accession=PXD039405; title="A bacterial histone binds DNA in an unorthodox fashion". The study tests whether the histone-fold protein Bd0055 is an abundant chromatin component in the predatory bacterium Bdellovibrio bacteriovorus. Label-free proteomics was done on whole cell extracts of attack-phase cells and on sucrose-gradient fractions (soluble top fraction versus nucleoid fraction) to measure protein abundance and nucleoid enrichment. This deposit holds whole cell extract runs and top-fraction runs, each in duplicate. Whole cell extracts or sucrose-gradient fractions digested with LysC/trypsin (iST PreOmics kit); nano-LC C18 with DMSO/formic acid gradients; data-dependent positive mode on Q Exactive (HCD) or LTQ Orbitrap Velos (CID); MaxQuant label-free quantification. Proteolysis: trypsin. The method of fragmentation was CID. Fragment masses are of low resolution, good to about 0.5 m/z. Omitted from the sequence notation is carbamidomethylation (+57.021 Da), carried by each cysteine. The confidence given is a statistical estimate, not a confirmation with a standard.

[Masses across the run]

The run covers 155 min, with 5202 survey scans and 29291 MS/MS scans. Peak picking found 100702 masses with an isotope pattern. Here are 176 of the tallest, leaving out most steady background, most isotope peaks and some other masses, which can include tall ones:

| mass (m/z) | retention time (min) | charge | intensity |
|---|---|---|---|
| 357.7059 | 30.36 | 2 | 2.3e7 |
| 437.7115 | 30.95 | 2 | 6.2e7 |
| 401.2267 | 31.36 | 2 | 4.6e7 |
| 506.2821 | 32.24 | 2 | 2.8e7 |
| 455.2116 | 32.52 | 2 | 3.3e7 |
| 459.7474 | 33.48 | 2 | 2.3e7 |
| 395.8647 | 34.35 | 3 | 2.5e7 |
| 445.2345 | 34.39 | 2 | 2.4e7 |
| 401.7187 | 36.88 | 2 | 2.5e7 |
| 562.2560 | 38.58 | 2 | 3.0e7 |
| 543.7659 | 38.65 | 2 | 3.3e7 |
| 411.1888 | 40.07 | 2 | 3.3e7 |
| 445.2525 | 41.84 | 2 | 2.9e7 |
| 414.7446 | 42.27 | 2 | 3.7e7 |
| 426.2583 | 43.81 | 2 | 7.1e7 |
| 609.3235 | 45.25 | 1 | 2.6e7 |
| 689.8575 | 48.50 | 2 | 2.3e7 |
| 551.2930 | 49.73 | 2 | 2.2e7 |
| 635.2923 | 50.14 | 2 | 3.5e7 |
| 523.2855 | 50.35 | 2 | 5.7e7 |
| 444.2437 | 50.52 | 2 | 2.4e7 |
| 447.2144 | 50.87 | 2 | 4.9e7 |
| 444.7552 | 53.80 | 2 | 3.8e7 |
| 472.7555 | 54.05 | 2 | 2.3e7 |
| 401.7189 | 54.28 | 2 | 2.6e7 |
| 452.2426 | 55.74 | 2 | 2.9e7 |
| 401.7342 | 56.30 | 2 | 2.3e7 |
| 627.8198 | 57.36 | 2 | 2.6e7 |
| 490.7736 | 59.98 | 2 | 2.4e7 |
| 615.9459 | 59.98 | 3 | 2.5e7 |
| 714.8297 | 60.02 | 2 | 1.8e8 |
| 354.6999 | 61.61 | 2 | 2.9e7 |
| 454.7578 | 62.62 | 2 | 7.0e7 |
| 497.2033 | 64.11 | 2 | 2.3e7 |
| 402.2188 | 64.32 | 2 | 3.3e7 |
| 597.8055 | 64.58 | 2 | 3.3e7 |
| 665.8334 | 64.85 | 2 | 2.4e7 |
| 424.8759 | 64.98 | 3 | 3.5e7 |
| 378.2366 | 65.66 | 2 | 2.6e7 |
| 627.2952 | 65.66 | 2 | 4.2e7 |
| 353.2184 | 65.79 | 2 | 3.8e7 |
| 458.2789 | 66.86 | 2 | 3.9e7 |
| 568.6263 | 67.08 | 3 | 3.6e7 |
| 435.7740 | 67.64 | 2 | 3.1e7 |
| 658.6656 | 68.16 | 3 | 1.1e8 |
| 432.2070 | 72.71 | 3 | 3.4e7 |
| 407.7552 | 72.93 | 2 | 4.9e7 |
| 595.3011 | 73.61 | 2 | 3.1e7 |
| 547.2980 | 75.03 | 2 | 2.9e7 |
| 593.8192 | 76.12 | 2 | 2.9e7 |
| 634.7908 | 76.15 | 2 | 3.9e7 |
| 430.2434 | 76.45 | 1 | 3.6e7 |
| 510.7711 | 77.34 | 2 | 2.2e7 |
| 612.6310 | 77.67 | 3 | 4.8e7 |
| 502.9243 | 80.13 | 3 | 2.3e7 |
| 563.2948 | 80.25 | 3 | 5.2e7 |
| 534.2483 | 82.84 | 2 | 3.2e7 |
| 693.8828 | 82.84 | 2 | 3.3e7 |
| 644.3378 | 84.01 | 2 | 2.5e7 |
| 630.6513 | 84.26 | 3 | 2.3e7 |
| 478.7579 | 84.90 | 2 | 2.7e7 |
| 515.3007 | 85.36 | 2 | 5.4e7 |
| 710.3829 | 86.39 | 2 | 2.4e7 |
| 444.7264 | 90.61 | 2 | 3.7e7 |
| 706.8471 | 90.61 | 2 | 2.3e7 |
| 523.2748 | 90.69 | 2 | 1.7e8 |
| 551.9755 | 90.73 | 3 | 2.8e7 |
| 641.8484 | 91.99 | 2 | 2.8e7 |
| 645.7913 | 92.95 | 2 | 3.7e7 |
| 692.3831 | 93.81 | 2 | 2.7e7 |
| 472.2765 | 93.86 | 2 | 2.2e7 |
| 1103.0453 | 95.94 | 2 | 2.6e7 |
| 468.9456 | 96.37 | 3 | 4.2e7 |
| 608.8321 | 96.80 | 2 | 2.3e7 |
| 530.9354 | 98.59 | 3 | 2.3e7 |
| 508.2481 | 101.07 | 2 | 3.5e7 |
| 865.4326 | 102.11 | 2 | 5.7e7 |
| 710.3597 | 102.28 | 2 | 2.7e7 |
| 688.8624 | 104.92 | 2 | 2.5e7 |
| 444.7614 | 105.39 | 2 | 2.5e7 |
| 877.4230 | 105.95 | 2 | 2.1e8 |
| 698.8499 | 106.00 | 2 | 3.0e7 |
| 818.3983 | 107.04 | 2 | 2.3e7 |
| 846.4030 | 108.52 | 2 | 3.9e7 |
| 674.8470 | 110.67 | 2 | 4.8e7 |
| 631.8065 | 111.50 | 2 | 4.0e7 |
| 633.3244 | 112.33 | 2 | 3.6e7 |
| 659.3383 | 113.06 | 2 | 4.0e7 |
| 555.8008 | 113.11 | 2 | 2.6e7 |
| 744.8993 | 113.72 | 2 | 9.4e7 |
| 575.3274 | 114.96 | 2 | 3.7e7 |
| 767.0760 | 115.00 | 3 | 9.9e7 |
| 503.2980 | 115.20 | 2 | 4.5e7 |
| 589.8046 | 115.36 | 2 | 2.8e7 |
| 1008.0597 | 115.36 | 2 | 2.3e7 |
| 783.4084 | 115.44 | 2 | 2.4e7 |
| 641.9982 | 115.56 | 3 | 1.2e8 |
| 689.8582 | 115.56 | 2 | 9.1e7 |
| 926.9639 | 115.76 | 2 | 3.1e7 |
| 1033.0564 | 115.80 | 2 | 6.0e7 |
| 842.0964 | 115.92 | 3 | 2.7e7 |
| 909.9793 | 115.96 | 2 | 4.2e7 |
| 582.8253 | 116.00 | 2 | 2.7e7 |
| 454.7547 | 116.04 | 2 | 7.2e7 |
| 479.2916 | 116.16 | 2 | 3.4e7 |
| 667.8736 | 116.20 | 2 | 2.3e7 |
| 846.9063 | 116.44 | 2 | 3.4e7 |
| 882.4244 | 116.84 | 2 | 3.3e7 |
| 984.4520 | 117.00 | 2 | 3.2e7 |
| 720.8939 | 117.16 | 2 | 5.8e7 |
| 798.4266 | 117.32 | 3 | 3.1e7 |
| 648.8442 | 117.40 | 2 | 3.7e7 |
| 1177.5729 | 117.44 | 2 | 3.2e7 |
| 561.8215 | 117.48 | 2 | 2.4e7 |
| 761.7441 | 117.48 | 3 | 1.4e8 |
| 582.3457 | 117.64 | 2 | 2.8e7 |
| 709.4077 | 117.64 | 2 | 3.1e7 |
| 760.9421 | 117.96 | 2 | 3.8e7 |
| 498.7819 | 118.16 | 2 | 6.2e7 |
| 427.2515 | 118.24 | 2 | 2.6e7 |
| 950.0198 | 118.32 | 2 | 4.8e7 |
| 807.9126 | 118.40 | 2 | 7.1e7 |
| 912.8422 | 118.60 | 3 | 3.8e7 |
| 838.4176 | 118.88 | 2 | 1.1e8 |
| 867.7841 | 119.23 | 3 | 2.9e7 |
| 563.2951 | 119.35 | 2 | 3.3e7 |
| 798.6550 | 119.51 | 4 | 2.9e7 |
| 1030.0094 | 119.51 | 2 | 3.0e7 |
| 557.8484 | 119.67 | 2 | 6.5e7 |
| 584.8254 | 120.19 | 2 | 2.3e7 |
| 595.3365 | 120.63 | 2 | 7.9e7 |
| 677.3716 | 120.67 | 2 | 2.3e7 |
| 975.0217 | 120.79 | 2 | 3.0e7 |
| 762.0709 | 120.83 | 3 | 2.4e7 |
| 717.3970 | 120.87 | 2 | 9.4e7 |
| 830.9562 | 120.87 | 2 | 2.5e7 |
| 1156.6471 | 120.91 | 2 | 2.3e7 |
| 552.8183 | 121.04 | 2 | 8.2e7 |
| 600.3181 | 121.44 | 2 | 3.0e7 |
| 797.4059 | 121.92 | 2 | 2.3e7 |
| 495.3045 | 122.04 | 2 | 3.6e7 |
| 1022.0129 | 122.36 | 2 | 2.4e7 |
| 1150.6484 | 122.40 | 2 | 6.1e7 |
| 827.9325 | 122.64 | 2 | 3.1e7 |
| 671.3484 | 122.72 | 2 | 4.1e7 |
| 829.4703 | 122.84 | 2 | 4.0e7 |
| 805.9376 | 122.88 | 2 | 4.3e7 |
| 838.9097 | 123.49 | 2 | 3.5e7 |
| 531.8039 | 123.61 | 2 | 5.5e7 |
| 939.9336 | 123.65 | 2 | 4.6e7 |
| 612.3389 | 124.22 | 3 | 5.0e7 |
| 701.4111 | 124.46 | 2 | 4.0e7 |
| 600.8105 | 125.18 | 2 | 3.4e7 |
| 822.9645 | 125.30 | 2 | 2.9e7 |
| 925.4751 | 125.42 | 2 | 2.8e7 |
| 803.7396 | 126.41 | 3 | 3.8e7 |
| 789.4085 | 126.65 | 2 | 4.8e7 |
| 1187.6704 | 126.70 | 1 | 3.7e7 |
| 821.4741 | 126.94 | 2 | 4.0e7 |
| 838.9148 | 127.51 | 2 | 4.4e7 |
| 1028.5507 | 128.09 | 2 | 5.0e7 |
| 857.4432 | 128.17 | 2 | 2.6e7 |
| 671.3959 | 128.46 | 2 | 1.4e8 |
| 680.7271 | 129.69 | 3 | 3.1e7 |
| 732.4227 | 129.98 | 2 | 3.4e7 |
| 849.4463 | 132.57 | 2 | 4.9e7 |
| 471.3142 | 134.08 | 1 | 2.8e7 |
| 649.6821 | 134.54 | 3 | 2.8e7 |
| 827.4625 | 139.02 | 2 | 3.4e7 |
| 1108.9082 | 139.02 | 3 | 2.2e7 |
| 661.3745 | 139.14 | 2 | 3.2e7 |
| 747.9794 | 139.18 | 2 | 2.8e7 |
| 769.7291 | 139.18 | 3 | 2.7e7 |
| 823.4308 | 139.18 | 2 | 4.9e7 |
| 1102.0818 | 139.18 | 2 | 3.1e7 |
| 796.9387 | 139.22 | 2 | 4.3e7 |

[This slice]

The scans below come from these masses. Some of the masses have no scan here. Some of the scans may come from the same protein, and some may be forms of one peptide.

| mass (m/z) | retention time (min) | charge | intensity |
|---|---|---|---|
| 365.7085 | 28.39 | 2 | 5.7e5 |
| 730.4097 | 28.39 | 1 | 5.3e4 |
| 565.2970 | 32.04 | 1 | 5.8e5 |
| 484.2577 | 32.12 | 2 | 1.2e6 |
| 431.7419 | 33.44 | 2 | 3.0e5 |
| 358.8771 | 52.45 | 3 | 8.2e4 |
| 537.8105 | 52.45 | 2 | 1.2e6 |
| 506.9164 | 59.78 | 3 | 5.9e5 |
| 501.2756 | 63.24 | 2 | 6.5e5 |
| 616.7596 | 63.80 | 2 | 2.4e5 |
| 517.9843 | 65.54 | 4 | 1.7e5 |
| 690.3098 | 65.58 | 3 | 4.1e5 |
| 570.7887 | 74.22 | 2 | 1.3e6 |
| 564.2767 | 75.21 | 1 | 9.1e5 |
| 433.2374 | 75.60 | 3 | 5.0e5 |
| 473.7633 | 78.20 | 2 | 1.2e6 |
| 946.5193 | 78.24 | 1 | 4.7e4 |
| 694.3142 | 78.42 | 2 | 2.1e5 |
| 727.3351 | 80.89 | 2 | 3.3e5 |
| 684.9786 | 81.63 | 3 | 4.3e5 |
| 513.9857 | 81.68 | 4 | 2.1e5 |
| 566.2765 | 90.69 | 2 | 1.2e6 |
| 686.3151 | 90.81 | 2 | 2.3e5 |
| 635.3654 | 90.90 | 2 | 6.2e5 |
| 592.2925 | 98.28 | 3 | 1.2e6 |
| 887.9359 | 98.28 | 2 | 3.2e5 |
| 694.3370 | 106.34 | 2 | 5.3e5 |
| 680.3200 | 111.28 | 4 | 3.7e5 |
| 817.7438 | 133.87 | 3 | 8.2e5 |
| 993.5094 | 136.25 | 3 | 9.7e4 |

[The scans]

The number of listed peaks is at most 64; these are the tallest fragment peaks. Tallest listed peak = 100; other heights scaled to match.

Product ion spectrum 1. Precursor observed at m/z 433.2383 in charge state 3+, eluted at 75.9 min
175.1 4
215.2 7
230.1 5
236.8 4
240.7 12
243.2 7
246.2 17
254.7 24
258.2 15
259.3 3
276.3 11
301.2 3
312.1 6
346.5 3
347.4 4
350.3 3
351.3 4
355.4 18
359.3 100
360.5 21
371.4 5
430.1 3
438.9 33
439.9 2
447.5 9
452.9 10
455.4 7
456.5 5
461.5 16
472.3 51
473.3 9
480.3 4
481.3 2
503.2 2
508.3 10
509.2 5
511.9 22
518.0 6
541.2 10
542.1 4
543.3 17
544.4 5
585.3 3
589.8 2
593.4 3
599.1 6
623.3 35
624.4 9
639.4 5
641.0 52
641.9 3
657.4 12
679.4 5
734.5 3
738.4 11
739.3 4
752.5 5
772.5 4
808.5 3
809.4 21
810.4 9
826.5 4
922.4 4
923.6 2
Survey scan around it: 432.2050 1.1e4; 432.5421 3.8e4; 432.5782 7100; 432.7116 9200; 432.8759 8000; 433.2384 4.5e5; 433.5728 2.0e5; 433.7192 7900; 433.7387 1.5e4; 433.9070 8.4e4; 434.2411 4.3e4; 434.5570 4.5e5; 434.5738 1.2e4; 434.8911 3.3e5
Putative peptide: QFIHDNALLAR
Posterior probability: 99%
Identified fragments: 175.1 is y1; 246.2 is y2; 258.2 is b2-H2O; 276.3 is b2; 359.3 is y3; 360.5 is y3 13C; 461.5 is b8-H2O++; 472.3 is y4; 473.3 is y4 13C; 508.3 is b4-H2O; 511.9 is y9++; 543.3 is y5; 544.4 is y5 13C; 623.3 is b5-H2O; 624.4 is b5-H2O 13C; 657.4 is y6; 738.4 is b6-NH3; 739.3 is b6-NH3 13C; 772.5 is y7; 826.5 is b7

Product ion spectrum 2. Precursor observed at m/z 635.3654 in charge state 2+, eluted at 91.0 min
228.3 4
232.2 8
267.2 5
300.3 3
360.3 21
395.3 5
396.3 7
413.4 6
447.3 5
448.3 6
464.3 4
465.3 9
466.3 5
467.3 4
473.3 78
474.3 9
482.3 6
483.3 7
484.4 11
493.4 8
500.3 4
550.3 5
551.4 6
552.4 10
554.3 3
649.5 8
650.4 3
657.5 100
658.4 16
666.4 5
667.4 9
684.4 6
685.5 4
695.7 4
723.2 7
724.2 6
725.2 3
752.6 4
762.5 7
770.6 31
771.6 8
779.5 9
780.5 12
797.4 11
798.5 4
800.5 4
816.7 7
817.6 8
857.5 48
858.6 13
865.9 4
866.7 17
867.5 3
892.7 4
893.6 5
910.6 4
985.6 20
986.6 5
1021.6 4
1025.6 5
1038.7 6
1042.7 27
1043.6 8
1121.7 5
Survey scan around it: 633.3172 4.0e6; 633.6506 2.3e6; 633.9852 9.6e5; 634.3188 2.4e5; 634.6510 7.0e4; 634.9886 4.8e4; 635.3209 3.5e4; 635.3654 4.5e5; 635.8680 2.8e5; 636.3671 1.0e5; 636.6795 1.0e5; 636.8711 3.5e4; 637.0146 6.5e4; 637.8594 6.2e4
Putative peptide: INGQSIAILQGR
Posterior probability: 99%
Identified fragments: 228.3 is b2; 232.2 is y2; 267.2 is b3-H2O; 360.3 is y3; 395.3 is b4-H2O; 396.3 is b4-NH3; 413.4 is b4; 473.3 is y4; 474.3 is y4 13C; 482.3 is b5-H2O; 483.3 is b5-NH3; 484.4 is y9-H2O++; 493.4 is y9++; 500.3 is b5; 657.5 is y6; 658.4 is y6 13C; 666.4 is b7-H2O; 667.4 is b7-NH3; 684.4 is b7; 770.6 is y7; 771.6 is y7 13C; 779.5 is b8-H2O; 780.5 is b8-NH3; 797.4 is b8; 798.5 is b8 13C; 857.5 is y8; 858.6 is y8 13C; 893.6 is b9-NH3; 910.6 is b9; 985.6 is y9; 986.6 is y9 13C; 1021.6 is b10-NH3; 1025.6 is y10-NH3; 1038.7 is b10; 1042.7 is y10; 1043.6 is y10 13C

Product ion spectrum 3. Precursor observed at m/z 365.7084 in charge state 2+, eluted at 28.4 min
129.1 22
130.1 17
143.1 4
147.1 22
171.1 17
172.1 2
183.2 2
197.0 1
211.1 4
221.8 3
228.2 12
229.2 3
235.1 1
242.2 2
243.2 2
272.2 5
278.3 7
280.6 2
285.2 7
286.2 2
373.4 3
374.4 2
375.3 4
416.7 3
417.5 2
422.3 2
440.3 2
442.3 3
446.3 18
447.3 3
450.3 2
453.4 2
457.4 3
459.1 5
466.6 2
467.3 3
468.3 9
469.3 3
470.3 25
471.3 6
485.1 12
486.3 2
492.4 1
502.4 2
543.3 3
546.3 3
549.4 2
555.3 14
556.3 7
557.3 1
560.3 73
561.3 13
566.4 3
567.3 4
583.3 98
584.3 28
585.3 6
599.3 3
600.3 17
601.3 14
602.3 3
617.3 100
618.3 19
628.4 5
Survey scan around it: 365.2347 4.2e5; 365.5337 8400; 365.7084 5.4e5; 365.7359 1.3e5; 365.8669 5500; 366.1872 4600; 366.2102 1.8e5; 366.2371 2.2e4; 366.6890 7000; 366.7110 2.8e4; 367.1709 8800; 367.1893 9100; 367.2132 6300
Putative peptide: LGNAEVK
Posterior probability: 99%
Identified fragments: 129.1 is y1-H2O; 143.1 is a2; 147.1 is y1; 171.1 is b2; 228.2 is y2-H2O; 285.2 is b3; 375.3 is y3; 446.3 is y4; 447.3 is y4 13C; 467.3 is b5-H2O; 485.1 is b5; 543.3 is y5-NH3; 560.3 is y5; 561.3 is y5 13C; 567.3 is b6-NH3; 584.3 is b6; 585.3 is b6 13C; 599.3 is y6-H2O; 600.3 is y6-NH3; 617.3 is y6; 618.3 is y6 13C

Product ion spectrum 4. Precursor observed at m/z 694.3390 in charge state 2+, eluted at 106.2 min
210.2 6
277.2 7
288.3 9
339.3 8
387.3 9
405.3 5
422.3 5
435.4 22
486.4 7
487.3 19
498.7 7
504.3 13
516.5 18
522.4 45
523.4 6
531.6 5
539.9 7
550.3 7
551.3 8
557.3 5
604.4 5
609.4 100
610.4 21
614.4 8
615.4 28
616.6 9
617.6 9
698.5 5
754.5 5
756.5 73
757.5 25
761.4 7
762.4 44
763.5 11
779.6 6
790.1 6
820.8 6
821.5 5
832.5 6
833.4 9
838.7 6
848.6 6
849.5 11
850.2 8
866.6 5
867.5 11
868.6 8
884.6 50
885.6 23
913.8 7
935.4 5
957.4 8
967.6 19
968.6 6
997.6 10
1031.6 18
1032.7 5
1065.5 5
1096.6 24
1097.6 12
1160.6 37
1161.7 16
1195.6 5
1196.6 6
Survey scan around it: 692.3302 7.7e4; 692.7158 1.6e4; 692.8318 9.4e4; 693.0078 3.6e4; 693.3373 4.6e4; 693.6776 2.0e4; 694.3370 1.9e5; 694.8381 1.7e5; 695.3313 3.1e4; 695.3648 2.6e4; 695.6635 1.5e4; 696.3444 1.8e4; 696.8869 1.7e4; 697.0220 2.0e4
Putative peptide: QVEM(ox)QFSSFLR
Posterior probability: 99%
Identified fragments: 210.2 is b2-H2O; 288.3 is y2; 339.3 is b3-H2O; 435.4 is y3; 486.4 is b4-H2O; 487.3 is b4-NH3; 504.3 is b4; 516.5 is y8++; 522.4 is y4; 523.4 is y4 13C; 604.4 is a5; 609.4 is y5; 610.4 is y5 13C; 614.4 is b5-H2O; 615.4 is b5-NH3; 616.6 is b5-NH3 13C; 756.5 is y6; 757.5 is y6 13C; 761.4 is b6-H2O; 762.4 is b6-NH3; 763.5 is b6-NH3 13C; 849.5 is b7-NH3; 867.5 is y7-NH3; 884.6 is y7; 885.6 is y7 13C; 1031.6 is y8; 1032.7 is y8 13C; 1160.6 is y9; 1161.7 is y9 13C; 1195.6 is b10-H2O; 1196.6 is b10-NH3

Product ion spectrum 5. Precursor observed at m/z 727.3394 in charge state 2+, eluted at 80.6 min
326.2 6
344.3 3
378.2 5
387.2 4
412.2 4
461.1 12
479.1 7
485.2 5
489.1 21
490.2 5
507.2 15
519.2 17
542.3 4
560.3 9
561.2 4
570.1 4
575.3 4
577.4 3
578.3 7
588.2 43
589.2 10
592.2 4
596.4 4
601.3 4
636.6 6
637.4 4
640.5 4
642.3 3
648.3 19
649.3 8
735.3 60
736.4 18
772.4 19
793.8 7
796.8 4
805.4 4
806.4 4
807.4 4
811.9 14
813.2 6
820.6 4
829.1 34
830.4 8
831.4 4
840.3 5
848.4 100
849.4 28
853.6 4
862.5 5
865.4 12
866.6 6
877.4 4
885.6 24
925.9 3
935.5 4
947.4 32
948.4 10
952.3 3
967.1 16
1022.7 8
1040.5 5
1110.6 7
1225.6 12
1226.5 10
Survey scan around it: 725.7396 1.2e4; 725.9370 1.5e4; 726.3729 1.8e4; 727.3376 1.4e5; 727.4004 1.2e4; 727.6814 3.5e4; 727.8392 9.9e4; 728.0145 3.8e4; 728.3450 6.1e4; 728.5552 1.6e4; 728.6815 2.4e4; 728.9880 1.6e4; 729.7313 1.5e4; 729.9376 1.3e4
Putative peptide: EVDYVLSEDQEK
Posterior probability: 99%
Identified fragments: 326.2 is b3-H2O; 387.2 is y3-NH3; 479.1 is a4; 489.1 is b4-H2O; 507.2 is b4; 519.2 is y4; 578.3 is a5; 588.2 is b5-H2O; 589.2 is b5-H2O 13C; 648.3 is y5; 649.3 is y5 13C; 735.3 is y6; 736.4 is y6 13C; 806.4 is b7; 830.4 is y7-H2O; 848.4 is y7; 849.4 is y7 13C; 935.5 is b8; 947.4 is y8; 948.4 is y8 13C; 1110.6 is y9; 1225.6 is y10; 1226.5 is y10 13C

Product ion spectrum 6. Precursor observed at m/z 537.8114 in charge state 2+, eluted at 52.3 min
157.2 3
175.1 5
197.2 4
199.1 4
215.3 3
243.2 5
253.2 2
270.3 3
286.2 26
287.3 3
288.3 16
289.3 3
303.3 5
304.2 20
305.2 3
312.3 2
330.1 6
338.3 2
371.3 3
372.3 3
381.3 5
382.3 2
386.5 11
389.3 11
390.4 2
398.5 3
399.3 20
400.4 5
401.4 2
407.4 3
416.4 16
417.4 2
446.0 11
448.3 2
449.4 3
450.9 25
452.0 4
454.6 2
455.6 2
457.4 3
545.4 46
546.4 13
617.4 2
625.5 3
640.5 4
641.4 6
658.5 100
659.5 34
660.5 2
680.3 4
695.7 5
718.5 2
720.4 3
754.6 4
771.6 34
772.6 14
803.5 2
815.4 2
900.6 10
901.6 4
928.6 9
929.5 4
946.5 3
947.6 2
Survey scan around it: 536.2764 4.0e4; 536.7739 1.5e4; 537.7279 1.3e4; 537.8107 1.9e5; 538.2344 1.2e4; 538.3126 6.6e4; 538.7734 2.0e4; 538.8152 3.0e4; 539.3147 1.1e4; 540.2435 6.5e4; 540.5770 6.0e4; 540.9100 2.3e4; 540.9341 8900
Putative peptide: SSEIIELRK
Posterior probability: 99%
Identified fragments: 157.2 is b2-H2O; 175.1 is b2; 286.2 is b3-H2O; 303.3 is y2; 304.2 is b3; 386.5 is y6++; 389.3 is a4; 399.3 is y3-NH3 or b4-H2O; 416.4 is y3; 450.9 is y7++; 545.4 is y4; 546.4 is y4 13C; 640.5 is y5-H2O; 658.5 is y5; 659.5 is y5 13C; 771.6 is y6; 900.6 is y7; 901.6 is y7 13C; 928.6 is b8; 929.5 is b8 13C

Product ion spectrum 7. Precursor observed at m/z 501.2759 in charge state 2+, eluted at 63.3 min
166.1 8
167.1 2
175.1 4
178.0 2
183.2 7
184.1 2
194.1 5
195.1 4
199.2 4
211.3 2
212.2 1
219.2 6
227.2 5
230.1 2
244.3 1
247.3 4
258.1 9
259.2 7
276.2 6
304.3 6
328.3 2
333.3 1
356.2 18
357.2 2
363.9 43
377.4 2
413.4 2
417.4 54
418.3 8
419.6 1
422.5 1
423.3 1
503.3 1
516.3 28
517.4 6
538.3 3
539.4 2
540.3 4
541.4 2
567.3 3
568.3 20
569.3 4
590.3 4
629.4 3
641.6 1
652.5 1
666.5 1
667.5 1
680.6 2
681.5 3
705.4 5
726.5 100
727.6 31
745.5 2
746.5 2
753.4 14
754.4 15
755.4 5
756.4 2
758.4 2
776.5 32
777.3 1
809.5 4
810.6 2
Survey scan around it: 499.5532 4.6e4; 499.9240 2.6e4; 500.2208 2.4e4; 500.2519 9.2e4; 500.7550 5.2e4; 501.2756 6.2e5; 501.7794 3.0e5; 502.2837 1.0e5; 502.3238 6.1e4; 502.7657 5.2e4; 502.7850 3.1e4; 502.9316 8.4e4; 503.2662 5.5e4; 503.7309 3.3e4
Putative peptide: QM(ox)PLVLER
Posterior probability: 95%
Identified fragments: 175.1 is y1; 258.1 is b2-H2O; 276.2 is b2; 304.3 is y2; 356.2 is b3-NH3; 357.2 is b3-NH3 13C; 363.9 is y6++; 417.4 is y3; 418.3 is y3 13C; 516.3 is y4; 517.4 is y4 13C; 567.3 is b5-H2O; 568.3 is b5-NH3; 569.3 is b5-NH3 13C; 681.5 is b6-NH3; 726.5 is y6; 727.6 is y6 13C; 809.5 is b7-H2O

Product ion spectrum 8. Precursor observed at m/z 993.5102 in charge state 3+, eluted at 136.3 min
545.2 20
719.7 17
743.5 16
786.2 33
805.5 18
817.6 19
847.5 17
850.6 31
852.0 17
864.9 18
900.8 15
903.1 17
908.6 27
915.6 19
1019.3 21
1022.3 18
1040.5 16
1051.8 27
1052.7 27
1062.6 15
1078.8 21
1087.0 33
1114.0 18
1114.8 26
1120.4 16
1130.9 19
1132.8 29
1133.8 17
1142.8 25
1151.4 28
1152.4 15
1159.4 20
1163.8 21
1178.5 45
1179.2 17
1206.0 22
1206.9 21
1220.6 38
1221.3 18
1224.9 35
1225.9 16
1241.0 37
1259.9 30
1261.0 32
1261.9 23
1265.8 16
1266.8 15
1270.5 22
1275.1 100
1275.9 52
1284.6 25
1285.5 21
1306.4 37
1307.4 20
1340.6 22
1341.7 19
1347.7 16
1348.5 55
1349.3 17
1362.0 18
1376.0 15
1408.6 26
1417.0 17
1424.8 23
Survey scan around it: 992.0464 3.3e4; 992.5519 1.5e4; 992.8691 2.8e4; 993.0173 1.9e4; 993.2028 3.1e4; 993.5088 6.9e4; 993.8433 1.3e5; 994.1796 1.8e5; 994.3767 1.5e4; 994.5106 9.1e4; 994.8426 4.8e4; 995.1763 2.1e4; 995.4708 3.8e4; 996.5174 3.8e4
Putative peptide: none found

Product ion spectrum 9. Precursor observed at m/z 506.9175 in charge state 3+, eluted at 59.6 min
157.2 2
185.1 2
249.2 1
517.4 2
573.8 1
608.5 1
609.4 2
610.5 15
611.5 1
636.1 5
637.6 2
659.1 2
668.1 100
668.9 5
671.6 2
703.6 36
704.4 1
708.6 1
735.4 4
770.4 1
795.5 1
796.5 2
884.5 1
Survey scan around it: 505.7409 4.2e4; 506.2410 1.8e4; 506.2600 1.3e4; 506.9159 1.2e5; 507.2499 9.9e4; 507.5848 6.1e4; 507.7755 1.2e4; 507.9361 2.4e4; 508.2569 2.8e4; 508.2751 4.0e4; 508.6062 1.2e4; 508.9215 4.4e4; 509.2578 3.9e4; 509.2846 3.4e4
Putative peptide: LADWM(ox)DRNPSVAK
Posterior probability: 90%
Identified fragments: 185.1 is b2; 610.5 is y10++; 668.1 is y11++; 703.6 is y12++

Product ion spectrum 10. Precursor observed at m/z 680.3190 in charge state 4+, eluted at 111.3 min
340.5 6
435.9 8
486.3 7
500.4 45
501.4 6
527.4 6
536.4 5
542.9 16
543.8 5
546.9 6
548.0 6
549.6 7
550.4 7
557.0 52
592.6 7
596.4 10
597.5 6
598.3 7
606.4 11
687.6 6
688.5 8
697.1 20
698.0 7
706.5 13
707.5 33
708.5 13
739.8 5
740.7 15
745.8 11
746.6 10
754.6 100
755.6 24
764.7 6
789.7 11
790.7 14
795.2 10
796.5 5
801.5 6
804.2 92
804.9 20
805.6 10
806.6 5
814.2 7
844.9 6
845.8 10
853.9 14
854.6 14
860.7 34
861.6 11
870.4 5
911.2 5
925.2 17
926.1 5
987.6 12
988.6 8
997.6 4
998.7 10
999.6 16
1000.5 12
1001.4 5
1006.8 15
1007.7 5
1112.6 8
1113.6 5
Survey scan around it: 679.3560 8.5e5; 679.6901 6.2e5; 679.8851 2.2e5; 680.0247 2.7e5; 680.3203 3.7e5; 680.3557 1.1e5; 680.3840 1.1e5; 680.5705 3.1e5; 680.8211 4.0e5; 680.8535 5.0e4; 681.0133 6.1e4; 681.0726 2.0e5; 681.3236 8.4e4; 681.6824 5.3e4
Putative peptide: GYHHLVYEIVDNSVDEHLAGYCK
Posterior probability: 99%
Identified fragments: 435.9 is b7++; 500.4 is b8++; 527.4 is y4; 546.9 is y9++; 557.0 is b9++; 596.4 is y10++; 598.3 is y5; 606.4 is b10++; 697.1 is y12++; 707.5 is b6; 708.5 is b6 13C; 754.6 is y13++; 804.2 is y14++; 860.7 is y15++; 870.4 is b7; 925.2 is y16++; 999.6 is b8; 1000.5 is b8 13C; 1006.8 is y17++; 1112.6 is b9 or y19++

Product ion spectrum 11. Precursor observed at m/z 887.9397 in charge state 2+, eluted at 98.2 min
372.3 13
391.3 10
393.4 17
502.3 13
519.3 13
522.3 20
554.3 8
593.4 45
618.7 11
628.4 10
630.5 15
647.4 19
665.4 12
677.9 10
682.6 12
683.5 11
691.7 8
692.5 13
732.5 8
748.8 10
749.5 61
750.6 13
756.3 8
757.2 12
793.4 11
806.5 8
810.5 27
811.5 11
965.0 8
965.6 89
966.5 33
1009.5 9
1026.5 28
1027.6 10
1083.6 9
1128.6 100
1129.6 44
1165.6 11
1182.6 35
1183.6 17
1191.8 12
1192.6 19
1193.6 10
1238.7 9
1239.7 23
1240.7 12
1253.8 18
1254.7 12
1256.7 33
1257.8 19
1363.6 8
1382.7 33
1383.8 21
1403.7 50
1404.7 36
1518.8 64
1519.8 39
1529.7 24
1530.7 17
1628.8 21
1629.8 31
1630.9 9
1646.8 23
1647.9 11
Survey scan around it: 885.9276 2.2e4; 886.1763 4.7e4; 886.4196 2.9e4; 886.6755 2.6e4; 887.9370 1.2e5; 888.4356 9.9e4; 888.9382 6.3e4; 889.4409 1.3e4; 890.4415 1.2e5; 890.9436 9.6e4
Putative peptide: KQDFQYSEGVAEFVK
Posterior probability: 99%
Identified fragments: 372.3 is b3; 393.4 is y3; 502.3 is b4-NH3; 519.3 is b4; 522.3 is y4; 593.4 is y5; 630.5 is b5-NH3; 647.4 is b5; 691.7 is b12++; 692.5 is y6; 732.5 is y7-NH3; 749.5 is y7; 750.6 is y7 13C; 756.3 is b13-H2O++; 793.4 is b6-NH3; 810.5 is b6; 811.5 is b6 13C; 965.6 is y9; 966.5 is y9 13C; 1009.5 is b8-NH3; 1026.5 is b8; 1027.6 is b8 13C; 1083.6 is b9; 1128.6 is y10; 1129.6 is y10 13C; 1165.6 is b10-NH3; 1182.6 is b10; 1183.6 is b10 13C; 1238.7 is y11-H2O; 1239.7 is y11-NH3; 1240.7 is y11-NH3 13C; 1253.8 is b11; 1254.7 is b11 13C; 1256.7 is y11; 1257.8 is y11 13C; 1382.7 is b12; 1383.8 is b12 13C; 1403.7 is y12; 1404.7 is y12 13C; 1518.8 is y13; 1519.8 is y13 13C; 1529.7 is b13; 1530.7 is b13 13C; 1628.8 is b14; 1629.8 is y14-NH3; 1630.9 is y14-NH3 13C; 1646.8 is y14; 1647.9 is y14 13C

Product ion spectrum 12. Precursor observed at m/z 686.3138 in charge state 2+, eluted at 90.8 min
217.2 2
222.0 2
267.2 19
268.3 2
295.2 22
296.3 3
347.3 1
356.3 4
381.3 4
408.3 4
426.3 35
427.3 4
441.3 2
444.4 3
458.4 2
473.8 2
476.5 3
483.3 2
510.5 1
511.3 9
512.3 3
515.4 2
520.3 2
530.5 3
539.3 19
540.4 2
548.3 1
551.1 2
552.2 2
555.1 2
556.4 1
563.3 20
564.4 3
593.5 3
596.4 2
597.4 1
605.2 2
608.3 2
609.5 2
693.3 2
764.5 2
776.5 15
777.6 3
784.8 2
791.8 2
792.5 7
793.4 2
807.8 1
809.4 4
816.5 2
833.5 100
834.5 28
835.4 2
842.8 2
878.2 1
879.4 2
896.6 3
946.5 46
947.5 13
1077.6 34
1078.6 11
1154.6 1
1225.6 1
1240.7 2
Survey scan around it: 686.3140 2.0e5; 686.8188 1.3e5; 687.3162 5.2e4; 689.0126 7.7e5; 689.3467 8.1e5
Putative peptide: MYMIGNVSEEAK
Posterior probability: 90%
Identified fragments: 267.2 is a2; 295.2 is b2; 426.3 is b3; 427.3 is b3 13C; 458.4 is y4-H2O; 476.5 is y4; 511.3 is a4; 539.3 is b4; 540.4 is b4 13C; 563.3 is y5; 564.4 is y5 13C; 596.4 is b5; 693.3 is b6-NH3; 776.5 is y7; 777.6 is y7 13C; 792.5 is b7-NH3; 793.4 is b7-NH3 13C; 809.4 is b7; 816.5 is y8-NH3; 833.5 is y8; 834.5 is y8 13C; 896.6 is b8; 946.5 is y9; 947.5 is y9 13C; 1077.6 is y10; 1078.6 is y10 13C; 1154.6 is b10; 1225.6 is b11; 1240.7 is y11

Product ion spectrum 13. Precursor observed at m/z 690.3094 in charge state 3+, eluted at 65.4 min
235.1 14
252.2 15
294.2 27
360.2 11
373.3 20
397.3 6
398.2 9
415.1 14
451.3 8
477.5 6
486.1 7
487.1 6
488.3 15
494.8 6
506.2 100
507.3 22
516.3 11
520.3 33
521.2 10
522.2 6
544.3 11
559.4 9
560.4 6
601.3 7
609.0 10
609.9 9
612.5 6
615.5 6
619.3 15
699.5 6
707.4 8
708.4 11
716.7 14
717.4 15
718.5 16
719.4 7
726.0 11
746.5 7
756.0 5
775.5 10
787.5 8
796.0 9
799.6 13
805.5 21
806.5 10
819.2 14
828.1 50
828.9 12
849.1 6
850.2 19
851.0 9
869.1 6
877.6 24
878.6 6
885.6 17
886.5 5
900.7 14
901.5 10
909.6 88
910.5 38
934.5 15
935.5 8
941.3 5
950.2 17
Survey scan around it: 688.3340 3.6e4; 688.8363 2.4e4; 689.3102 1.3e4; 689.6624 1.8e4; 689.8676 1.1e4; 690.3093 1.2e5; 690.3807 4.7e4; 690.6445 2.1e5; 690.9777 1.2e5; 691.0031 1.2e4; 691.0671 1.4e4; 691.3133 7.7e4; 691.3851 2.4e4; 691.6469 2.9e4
Putative peptide: NHYYEGHSM(ox)ESVVFPTR
Posterior probability: 99%
Identified fragments: 235.1 is b2-NH3; 252.2 is b2; 373.3 is y3; 415.1 is b3; 451.3 is b7++ or b11+++; 494.8 is b8++; 520.3 is y4; 521.2 is y4 13C; 601.3 is y5-H2O; 619.3 is y5; 707.4 is b5; 718.5 is y6; 719.4 is y6 13C; 726.0 is b12++; 746.5 is y13++; 775.5 is b13++; 787.5 is y7-H2O; 805.5 is y7; 806.5 is y7 13C; 828.1 is y14++; 849.1 is b14++; 909.6 is y15++; 934.5 is y8; 935.5 is y8 13C

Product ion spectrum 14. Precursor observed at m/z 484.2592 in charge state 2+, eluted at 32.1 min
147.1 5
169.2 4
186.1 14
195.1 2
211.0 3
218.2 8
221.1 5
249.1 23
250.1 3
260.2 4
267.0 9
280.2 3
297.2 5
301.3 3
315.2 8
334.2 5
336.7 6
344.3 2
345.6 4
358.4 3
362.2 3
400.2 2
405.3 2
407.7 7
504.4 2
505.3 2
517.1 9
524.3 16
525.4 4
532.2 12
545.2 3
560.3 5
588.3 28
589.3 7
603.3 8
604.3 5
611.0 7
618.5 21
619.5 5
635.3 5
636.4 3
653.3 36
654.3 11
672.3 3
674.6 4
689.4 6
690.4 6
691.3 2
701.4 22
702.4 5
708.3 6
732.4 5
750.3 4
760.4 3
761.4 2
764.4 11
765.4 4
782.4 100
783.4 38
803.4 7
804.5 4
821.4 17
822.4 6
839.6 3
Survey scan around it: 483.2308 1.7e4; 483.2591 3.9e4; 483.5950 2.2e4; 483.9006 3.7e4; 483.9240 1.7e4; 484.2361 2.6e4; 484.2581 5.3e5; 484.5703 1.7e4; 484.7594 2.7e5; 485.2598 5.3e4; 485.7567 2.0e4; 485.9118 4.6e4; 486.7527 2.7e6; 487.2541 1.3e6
Putative peptide: GKEETYLK
Posterior probability: 99%
Identified fragments: 147.1 is y1; 186.1 is b2; 260.2 is y2; 297.2 is b3-H2O; 315.2 is b3; 517.1 is a5; 524.3 is y4; 525.4 is y4 13C; 545.2 is b5; 635.3 is y5-H2O; 653.3 is y5; 654.3 is y5 13C; 690.4 is b6-H2O; 708.3 is b6; 764.4 is y6-H2O; 782.4 is y6; 783.4 is y6 13C; 803.4 is b7-H2O; 804.5 is b7-H2O 13C; 821.4 is b7; 822.4 is b7 13C

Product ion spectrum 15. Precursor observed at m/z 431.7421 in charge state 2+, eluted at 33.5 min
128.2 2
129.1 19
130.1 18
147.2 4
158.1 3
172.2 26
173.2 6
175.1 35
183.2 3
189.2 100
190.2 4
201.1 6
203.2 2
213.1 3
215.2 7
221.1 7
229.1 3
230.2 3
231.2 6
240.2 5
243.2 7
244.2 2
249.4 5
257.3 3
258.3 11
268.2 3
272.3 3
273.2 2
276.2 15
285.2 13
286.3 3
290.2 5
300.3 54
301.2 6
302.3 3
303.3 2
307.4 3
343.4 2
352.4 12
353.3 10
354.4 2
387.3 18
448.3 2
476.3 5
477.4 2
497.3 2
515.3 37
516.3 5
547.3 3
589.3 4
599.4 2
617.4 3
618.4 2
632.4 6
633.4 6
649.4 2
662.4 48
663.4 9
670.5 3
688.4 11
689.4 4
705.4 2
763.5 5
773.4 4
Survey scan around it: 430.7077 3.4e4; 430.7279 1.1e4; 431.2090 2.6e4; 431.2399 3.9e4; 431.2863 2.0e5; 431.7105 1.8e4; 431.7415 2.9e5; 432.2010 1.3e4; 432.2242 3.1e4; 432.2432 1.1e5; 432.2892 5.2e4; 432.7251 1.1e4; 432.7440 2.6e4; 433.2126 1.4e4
Putative peptide: VTFKPDR
Posterior probability: 99%
Identified fragments: 158.1 is y1-NH3; 175.1 is y1; 183.2 is b2-H2O; 201.1 is b2; 258.3 is y4++; 290.2 is y2; 387.3 is y3; 448.3 is a4; 476.3 is b4; 497.3 is y4-H2O; 515.3 is y4; 516.3 is y4 13C; 662.4 is y5; 663.4 is y5 13C; 670.5 is b6-H2O; 688.4 is b6; 689.4 is b6 13C; 763.5 is y6

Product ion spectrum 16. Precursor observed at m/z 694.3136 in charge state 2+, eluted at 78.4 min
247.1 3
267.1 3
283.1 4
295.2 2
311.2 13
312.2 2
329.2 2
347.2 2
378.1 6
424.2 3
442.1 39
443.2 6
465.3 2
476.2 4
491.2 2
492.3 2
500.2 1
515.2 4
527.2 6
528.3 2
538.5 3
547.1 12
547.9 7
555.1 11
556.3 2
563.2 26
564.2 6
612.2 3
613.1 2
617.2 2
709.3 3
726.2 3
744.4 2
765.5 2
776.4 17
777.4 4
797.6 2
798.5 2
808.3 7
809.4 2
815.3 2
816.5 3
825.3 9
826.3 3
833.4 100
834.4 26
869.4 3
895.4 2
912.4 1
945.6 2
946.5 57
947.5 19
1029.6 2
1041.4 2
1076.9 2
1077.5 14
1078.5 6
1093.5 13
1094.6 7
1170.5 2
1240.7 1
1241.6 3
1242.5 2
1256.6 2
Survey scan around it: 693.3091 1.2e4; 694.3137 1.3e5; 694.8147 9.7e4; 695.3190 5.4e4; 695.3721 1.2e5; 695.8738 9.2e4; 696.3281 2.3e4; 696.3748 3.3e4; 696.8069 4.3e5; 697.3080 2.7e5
Against scan 12, the neutral mass is about 16.00 Da heavier. Recurring here: that scan's y4, y5, y7, y8 and y9. Moved by the same mass: that scan's b3 to 442.1, b4 to 555.1, b5 to 612.2, b7 to 825.3, b8 to 912.4.
Putative peptide: MYM(ox)IGNVSEEAK
Posterior probability: 65%
Alternative assignments: M(ox)YMIGNVSEEAK (35%)
The site of the modification is ambiguous.
Identified fragments (first sequence): 267.1 is a2; 347.2 is y3; 424.2 is b3-H2O; 442.1 is b3; 443.2 is b3 13C; 476.2 is y4; 527.2 is a4; 547.1 is y10++; 555.1 is b4; 563.2 is y5; 564.2 is y5 13C; 612.2 is b5; 613.1 is b5 13C; 709.3 is b6-NH3; 726.2 is b6; 776.4 is y7; 777.4 is y7 13C; 808.3 is b7-NH3; 809.4 is b7-NH3 13C; 816.5 is y8-NH3; 825.3 is b7; 826.3 is b7 13C; 833.4 is y8; 834.4 is y8 13C; 912.4 is b8; 946.5 is y9; 947.5 is y9 13C; 1041.4 is b9; 1093.5 is y10; 1094.6 is y10 13C; 1170.5 is b10; 1241.6 is b11; 1242.5 is b11 13C

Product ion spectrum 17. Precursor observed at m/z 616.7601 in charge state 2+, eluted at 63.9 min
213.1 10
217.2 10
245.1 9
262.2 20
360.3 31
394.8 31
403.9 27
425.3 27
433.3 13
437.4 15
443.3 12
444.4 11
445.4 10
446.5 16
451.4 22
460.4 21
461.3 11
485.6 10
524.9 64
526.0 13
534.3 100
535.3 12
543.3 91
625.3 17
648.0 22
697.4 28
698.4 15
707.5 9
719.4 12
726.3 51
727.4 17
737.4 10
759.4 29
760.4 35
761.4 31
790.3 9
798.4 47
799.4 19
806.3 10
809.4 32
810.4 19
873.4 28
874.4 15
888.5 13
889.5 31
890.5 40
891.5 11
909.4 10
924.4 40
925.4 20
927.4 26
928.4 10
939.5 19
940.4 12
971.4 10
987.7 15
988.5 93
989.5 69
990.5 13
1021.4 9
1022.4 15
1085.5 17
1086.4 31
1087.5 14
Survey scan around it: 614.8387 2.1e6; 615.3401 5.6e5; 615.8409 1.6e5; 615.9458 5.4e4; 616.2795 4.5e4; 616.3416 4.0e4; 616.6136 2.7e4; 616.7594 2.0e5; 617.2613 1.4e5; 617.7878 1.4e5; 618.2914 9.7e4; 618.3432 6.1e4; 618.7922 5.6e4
Putative peptide: FPDM(ox)TEAYDK
Posterior probability: 99%
Identified fragments: 217.2 is a2; 245.1 is b2; 262.2 is y2; 360.3 is b3; 425.3 is y3; 437.4 is y7++; 543.3 is y9++; 625.3 is y5; 726.3 is y6; 727.4 is y6 13C; 737.4 is b6; 790.3 is b7-H2O; 873.4 is y7; 874.4 is y7 13C; 971.4 is b8; 988.5 is y8; 989.5 is y8 13C; 1085.5 is y9; 1086.4 is b9; 1087.5 is b9 13C

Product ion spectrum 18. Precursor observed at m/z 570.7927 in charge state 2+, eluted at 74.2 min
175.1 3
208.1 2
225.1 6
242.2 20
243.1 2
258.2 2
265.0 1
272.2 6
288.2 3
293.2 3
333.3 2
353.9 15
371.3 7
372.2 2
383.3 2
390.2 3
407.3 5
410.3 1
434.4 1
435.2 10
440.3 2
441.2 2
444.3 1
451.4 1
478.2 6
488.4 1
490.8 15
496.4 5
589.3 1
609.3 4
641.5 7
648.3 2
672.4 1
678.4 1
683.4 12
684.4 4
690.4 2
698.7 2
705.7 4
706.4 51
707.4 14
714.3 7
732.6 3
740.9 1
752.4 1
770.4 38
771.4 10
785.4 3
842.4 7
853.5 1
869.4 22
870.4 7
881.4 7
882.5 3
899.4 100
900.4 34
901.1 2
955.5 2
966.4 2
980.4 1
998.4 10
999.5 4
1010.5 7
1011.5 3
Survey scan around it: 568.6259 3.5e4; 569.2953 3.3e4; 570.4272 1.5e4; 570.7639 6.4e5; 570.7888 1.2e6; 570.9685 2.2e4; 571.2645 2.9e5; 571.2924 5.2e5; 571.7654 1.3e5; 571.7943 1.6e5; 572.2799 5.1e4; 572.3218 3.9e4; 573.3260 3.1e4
Putative peptide: LQESMTYIR
Posterior probability: 90%
Identified fragments: 175.1 is y1; 225.1 is b2-NH3; 242.2 is b2; 288.2 is y2; 371.3 is b3; 372.2 is b3 13C; 589.3 is b5; 683.4 is y5; 684.4 is y5 13C; 770.4 is y6; 771.4 is y6 13C; 881.4 is y7-H2O; 899.4 is y7; 900.4 is y7 13C; 966.4 is b8; 1010.5 is y8-NH3; 1011.5 is y8-NH3 13C

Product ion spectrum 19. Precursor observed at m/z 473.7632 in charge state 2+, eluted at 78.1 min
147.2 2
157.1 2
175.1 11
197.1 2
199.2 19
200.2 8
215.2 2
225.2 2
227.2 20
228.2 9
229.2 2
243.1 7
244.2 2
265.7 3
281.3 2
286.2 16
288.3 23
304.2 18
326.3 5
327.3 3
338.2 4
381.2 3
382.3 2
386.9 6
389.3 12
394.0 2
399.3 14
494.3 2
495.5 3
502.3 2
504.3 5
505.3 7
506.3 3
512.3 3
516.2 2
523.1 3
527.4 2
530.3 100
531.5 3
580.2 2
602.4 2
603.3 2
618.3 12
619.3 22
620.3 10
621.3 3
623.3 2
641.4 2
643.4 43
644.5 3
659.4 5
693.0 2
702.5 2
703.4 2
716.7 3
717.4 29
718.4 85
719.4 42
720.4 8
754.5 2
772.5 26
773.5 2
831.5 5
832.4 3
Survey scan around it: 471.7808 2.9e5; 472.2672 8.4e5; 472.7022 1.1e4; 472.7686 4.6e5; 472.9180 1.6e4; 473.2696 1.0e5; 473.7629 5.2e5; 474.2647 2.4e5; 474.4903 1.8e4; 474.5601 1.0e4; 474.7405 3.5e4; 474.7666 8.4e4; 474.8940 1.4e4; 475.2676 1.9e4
Against scan 6, the neutral mass is about 128.10 Da lighter. The peaks in common include scan 6's b3. Moved by the same mass: that scan's y3 to 288.3 (y2 here), y6 to 643.4 (y5 here).
Putative peptide: SSEIIELR
Posterior probability: 99%
Identified fragments: 175.1 is b2 or y1; 286.2 is b3-H2O; 288.3 is y2; 304.2 is b3; 389.3 is a4; 399.3 is y3-H2O or b4-H2O; 502.3 is a5; 530.3 is y4 or b5; 641.4 is b6-H2O; 643.4 is y5; 644.5 is y5 13C; 659.4 is b6; 772.5 is y6 or b7

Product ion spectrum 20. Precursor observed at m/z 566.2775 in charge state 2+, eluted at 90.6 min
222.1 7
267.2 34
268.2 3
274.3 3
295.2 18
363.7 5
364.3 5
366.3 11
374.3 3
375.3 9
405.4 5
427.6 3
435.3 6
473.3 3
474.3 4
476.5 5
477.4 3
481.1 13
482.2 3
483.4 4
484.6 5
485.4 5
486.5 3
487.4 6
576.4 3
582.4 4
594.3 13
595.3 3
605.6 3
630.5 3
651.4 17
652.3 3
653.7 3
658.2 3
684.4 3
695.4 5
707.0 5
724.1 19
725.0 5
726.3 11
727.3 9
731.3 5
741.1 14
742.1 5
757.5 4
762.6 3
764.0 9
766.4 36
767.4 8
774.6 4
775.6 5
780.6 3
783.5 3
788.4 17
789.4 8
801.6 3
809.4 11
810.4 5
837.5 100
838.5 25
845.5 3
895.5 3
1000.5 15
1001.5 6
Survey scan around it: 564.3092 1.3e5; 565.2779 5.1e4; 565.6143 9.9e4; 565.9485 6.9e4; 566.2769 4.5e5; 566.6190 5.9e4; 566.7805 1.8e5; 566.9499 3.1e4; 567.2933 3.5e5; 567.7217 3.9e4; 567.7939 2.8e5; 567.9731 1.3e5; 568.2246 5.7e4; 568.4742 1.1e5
Putative peptide: MYADIYTVR
Posterior probability: 99%
Identified fragments: 267.2 is a2; 274.3 is y2; 295.2 is b2; 366.3 is b3; 375.3 is y3; 481.1 is b4; 482.2 is b4 13C; 594.3 is b5; 595.3 is b5 13C; 651.4 is y5; 652.3 is y5 13C; 757.5 is b6; 766.4 is y6; 767.4 is y6 13C; 837.5 is y7; 838.5 is y7 13C; 1000.5 is y8; 1001.5 is y8 13C

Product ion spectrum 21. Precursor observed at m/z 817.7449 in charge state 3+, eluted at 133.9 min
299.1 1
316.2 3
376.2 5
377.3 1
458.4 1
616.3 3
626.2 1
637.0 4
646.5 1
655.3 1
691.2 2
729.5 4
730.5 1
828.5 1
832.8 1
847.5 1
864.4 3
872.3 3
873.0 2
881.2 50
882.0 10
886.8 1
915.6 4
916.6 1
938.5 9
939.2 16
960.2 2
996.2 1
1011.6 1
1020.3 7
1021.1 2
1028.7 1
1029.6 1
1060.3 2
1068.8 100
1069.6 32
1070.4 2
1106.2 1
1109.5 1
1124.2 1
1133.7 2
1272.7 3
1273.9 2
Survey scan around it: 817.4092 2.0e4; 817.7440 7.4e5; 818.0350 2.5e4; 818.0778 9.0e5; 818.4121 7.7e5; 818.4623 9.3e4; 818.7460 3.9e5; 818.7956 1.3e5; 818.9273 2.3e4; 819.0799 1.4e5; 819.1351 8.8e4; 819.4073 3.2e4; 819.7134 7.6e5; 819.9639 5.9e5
Putative peptide: not identified

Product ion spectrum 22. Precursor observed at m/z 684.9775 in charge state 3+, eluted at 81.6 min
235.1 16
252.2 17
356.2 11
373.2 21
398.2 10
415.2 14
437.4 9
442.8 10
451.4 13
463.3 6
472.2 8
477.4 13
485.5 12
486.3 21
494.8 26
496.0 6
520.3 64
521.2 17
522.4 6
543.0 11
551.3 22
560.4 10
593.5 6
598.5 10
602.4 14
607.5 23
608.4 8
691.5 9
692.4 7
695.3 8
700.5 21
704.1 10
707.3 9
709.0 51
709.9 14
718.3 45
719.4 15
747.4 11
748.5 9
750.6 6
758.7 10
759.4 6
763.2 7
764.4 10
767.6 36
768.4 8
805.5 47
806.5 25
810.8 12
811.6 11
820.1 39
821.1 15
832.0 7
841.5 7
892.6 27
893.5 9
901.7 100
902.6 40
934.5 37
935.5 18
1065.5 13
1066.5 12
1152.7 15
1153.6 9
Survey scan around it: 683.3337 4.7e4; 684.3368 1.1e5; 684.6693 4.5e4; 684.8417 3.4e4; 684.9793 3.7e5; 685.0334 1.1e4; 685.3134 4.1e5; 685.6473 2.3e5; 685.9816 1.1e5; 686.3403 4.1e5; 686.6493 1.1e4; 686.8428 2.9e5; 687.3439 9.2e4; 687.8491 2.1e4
Compared with scan 13, this peptide measures about 16.00 Da lighter. Shared peaks include scan 13's b2, b3, b5, b8++, y3, y4, y7 and y8. Moved by the same mass, divided by the ion's charge: that scan's b13++ to 767.6, y14++ to 820.1, y15++ to 901.7.
Putative peptide: NHYYEGHSMESVVFPTR
Posterior probability: 99%
Identified fragments: 252.2 is b2; 356.2 is y3-NH3; 373.2 is y3; 398.2 is b3-NH3; 415.2 is b3; 451.4 is b7++; 494.8 is b8++; 520.3 is y4; 521.2 is y4 13C; 551.3 is b9-H2O++; 560.4 is b9++; 593.5 is b15+++; 700.5 is y6-H2O; 707.3 is b5; 709.0 is b12-H2O++; 718.3 is y6 or b12++; 764.4 is b6; 767.6 is b13++; 805.5 is y7; 806.5 is y7 13C; 820.1 is y14++; 832.0 is b14-H2O++; 901.7 is y15++; 934.5 is y8; 935.5 is y8 13C; 1065.5 is y9; 1152.7 is y10; 1153.6 is y10 13C

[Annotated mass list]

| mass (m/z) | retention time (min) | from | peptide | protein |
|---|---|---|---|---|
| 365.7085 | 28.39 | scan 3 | LGNAEVK | gyrB |
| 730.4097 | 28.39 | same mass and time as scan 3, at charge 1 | LGNAEVK | gyrB |
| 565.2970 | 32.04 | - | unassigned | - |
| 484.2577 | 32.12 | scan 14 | GKEETYLK | gyrB |
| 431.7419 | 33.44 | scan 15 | VTFKPDR | gyrB |
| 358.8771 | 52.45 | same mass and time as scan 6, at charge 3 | SSEIIELRK | gyrB |
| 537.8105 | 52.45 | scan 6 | SSEIIELRK | gyrB |
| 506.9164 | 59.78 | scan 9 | LADWM(ox)DRNPSVAK | gyrB |
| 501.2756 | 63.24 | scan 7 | QM(ox)PLVLER | gyrB |
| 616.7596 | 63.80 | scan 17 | FPDM(ox)TEAYDK | pnp |
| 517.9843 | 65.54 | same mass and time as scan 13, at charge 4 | NHYYEGHSM(ox)ESVVFPTR | pnp |
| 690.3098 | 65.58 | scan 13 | NHYYEGHSM(ox)ESVVFPTR | pnp |
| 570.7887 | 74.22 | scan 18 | LQESMTYIR | pnp |
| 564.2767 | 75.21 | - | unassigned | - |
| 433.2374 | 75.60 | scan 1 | QFIHDNALLAR | gyrB |
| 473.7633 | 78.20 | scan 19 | SSEIIELR | gyrB |
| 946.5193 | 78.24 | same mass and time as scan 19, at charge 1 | SSEIIELR | gyrB |
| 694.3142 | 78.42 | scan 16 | MYM(ox)IGNVSEEAK (site uncertain) | map |
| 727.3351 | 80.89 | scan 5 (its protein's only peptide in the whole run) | EVDYVLSEDQEK | HTH cro/C1-type domain-containing protein (Q6MR52) (rests on one peptide) |
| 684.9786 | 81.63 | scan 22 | NHYYEGHSMESVVFPTR | pnp |
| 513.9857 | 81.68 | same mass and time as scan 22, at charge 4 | NHYYEGHSMESVVFPTR | pnp |
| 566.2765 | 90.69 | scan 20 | MYADIYTVR | gyrB |
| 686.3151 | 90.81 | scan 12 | MYMIGNVSEEAK | map |
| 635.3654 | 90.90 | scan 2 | INGQSIAILQGR | pnp |
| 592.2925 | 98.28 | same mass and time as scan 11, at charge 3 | KQDFQYSEGVAEFVK | gyrB |
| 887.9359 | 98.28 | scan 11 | KQDFQYSEGVAEFVK | gyrB |
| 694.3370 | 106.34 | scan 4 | QVEM(ox)QFSSFLR | pnp |
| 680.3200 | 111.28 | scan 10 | GYHHLVYEIVDNSVDEHLAGYCK | gyrB |
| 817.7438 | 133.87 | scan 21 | unassigned | - |
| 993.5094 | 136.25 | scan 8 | unassigned | - |

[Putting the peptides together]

- Scans 1, 3, 6, 7, 9, 10, 11, 14, 15, 19 and 20: 11 peptides of DNA gyrase subunit B (gyrB, Q6MRR8). These scans cover residues 38-60, 170-176, 217-231, 344-350, 361-373, 521-528, 544-551, 662-670, 686-694 and 792-802 of its 806 residues.
- Scans 2, 4, 13, 17, 18 and 22: 5 peptides of Purine nucleoside phosphorylase (pnp, Q6MGR6). These scans cover residues 15-23, 78-106, 161-170 and 264-274 of its 280 residues.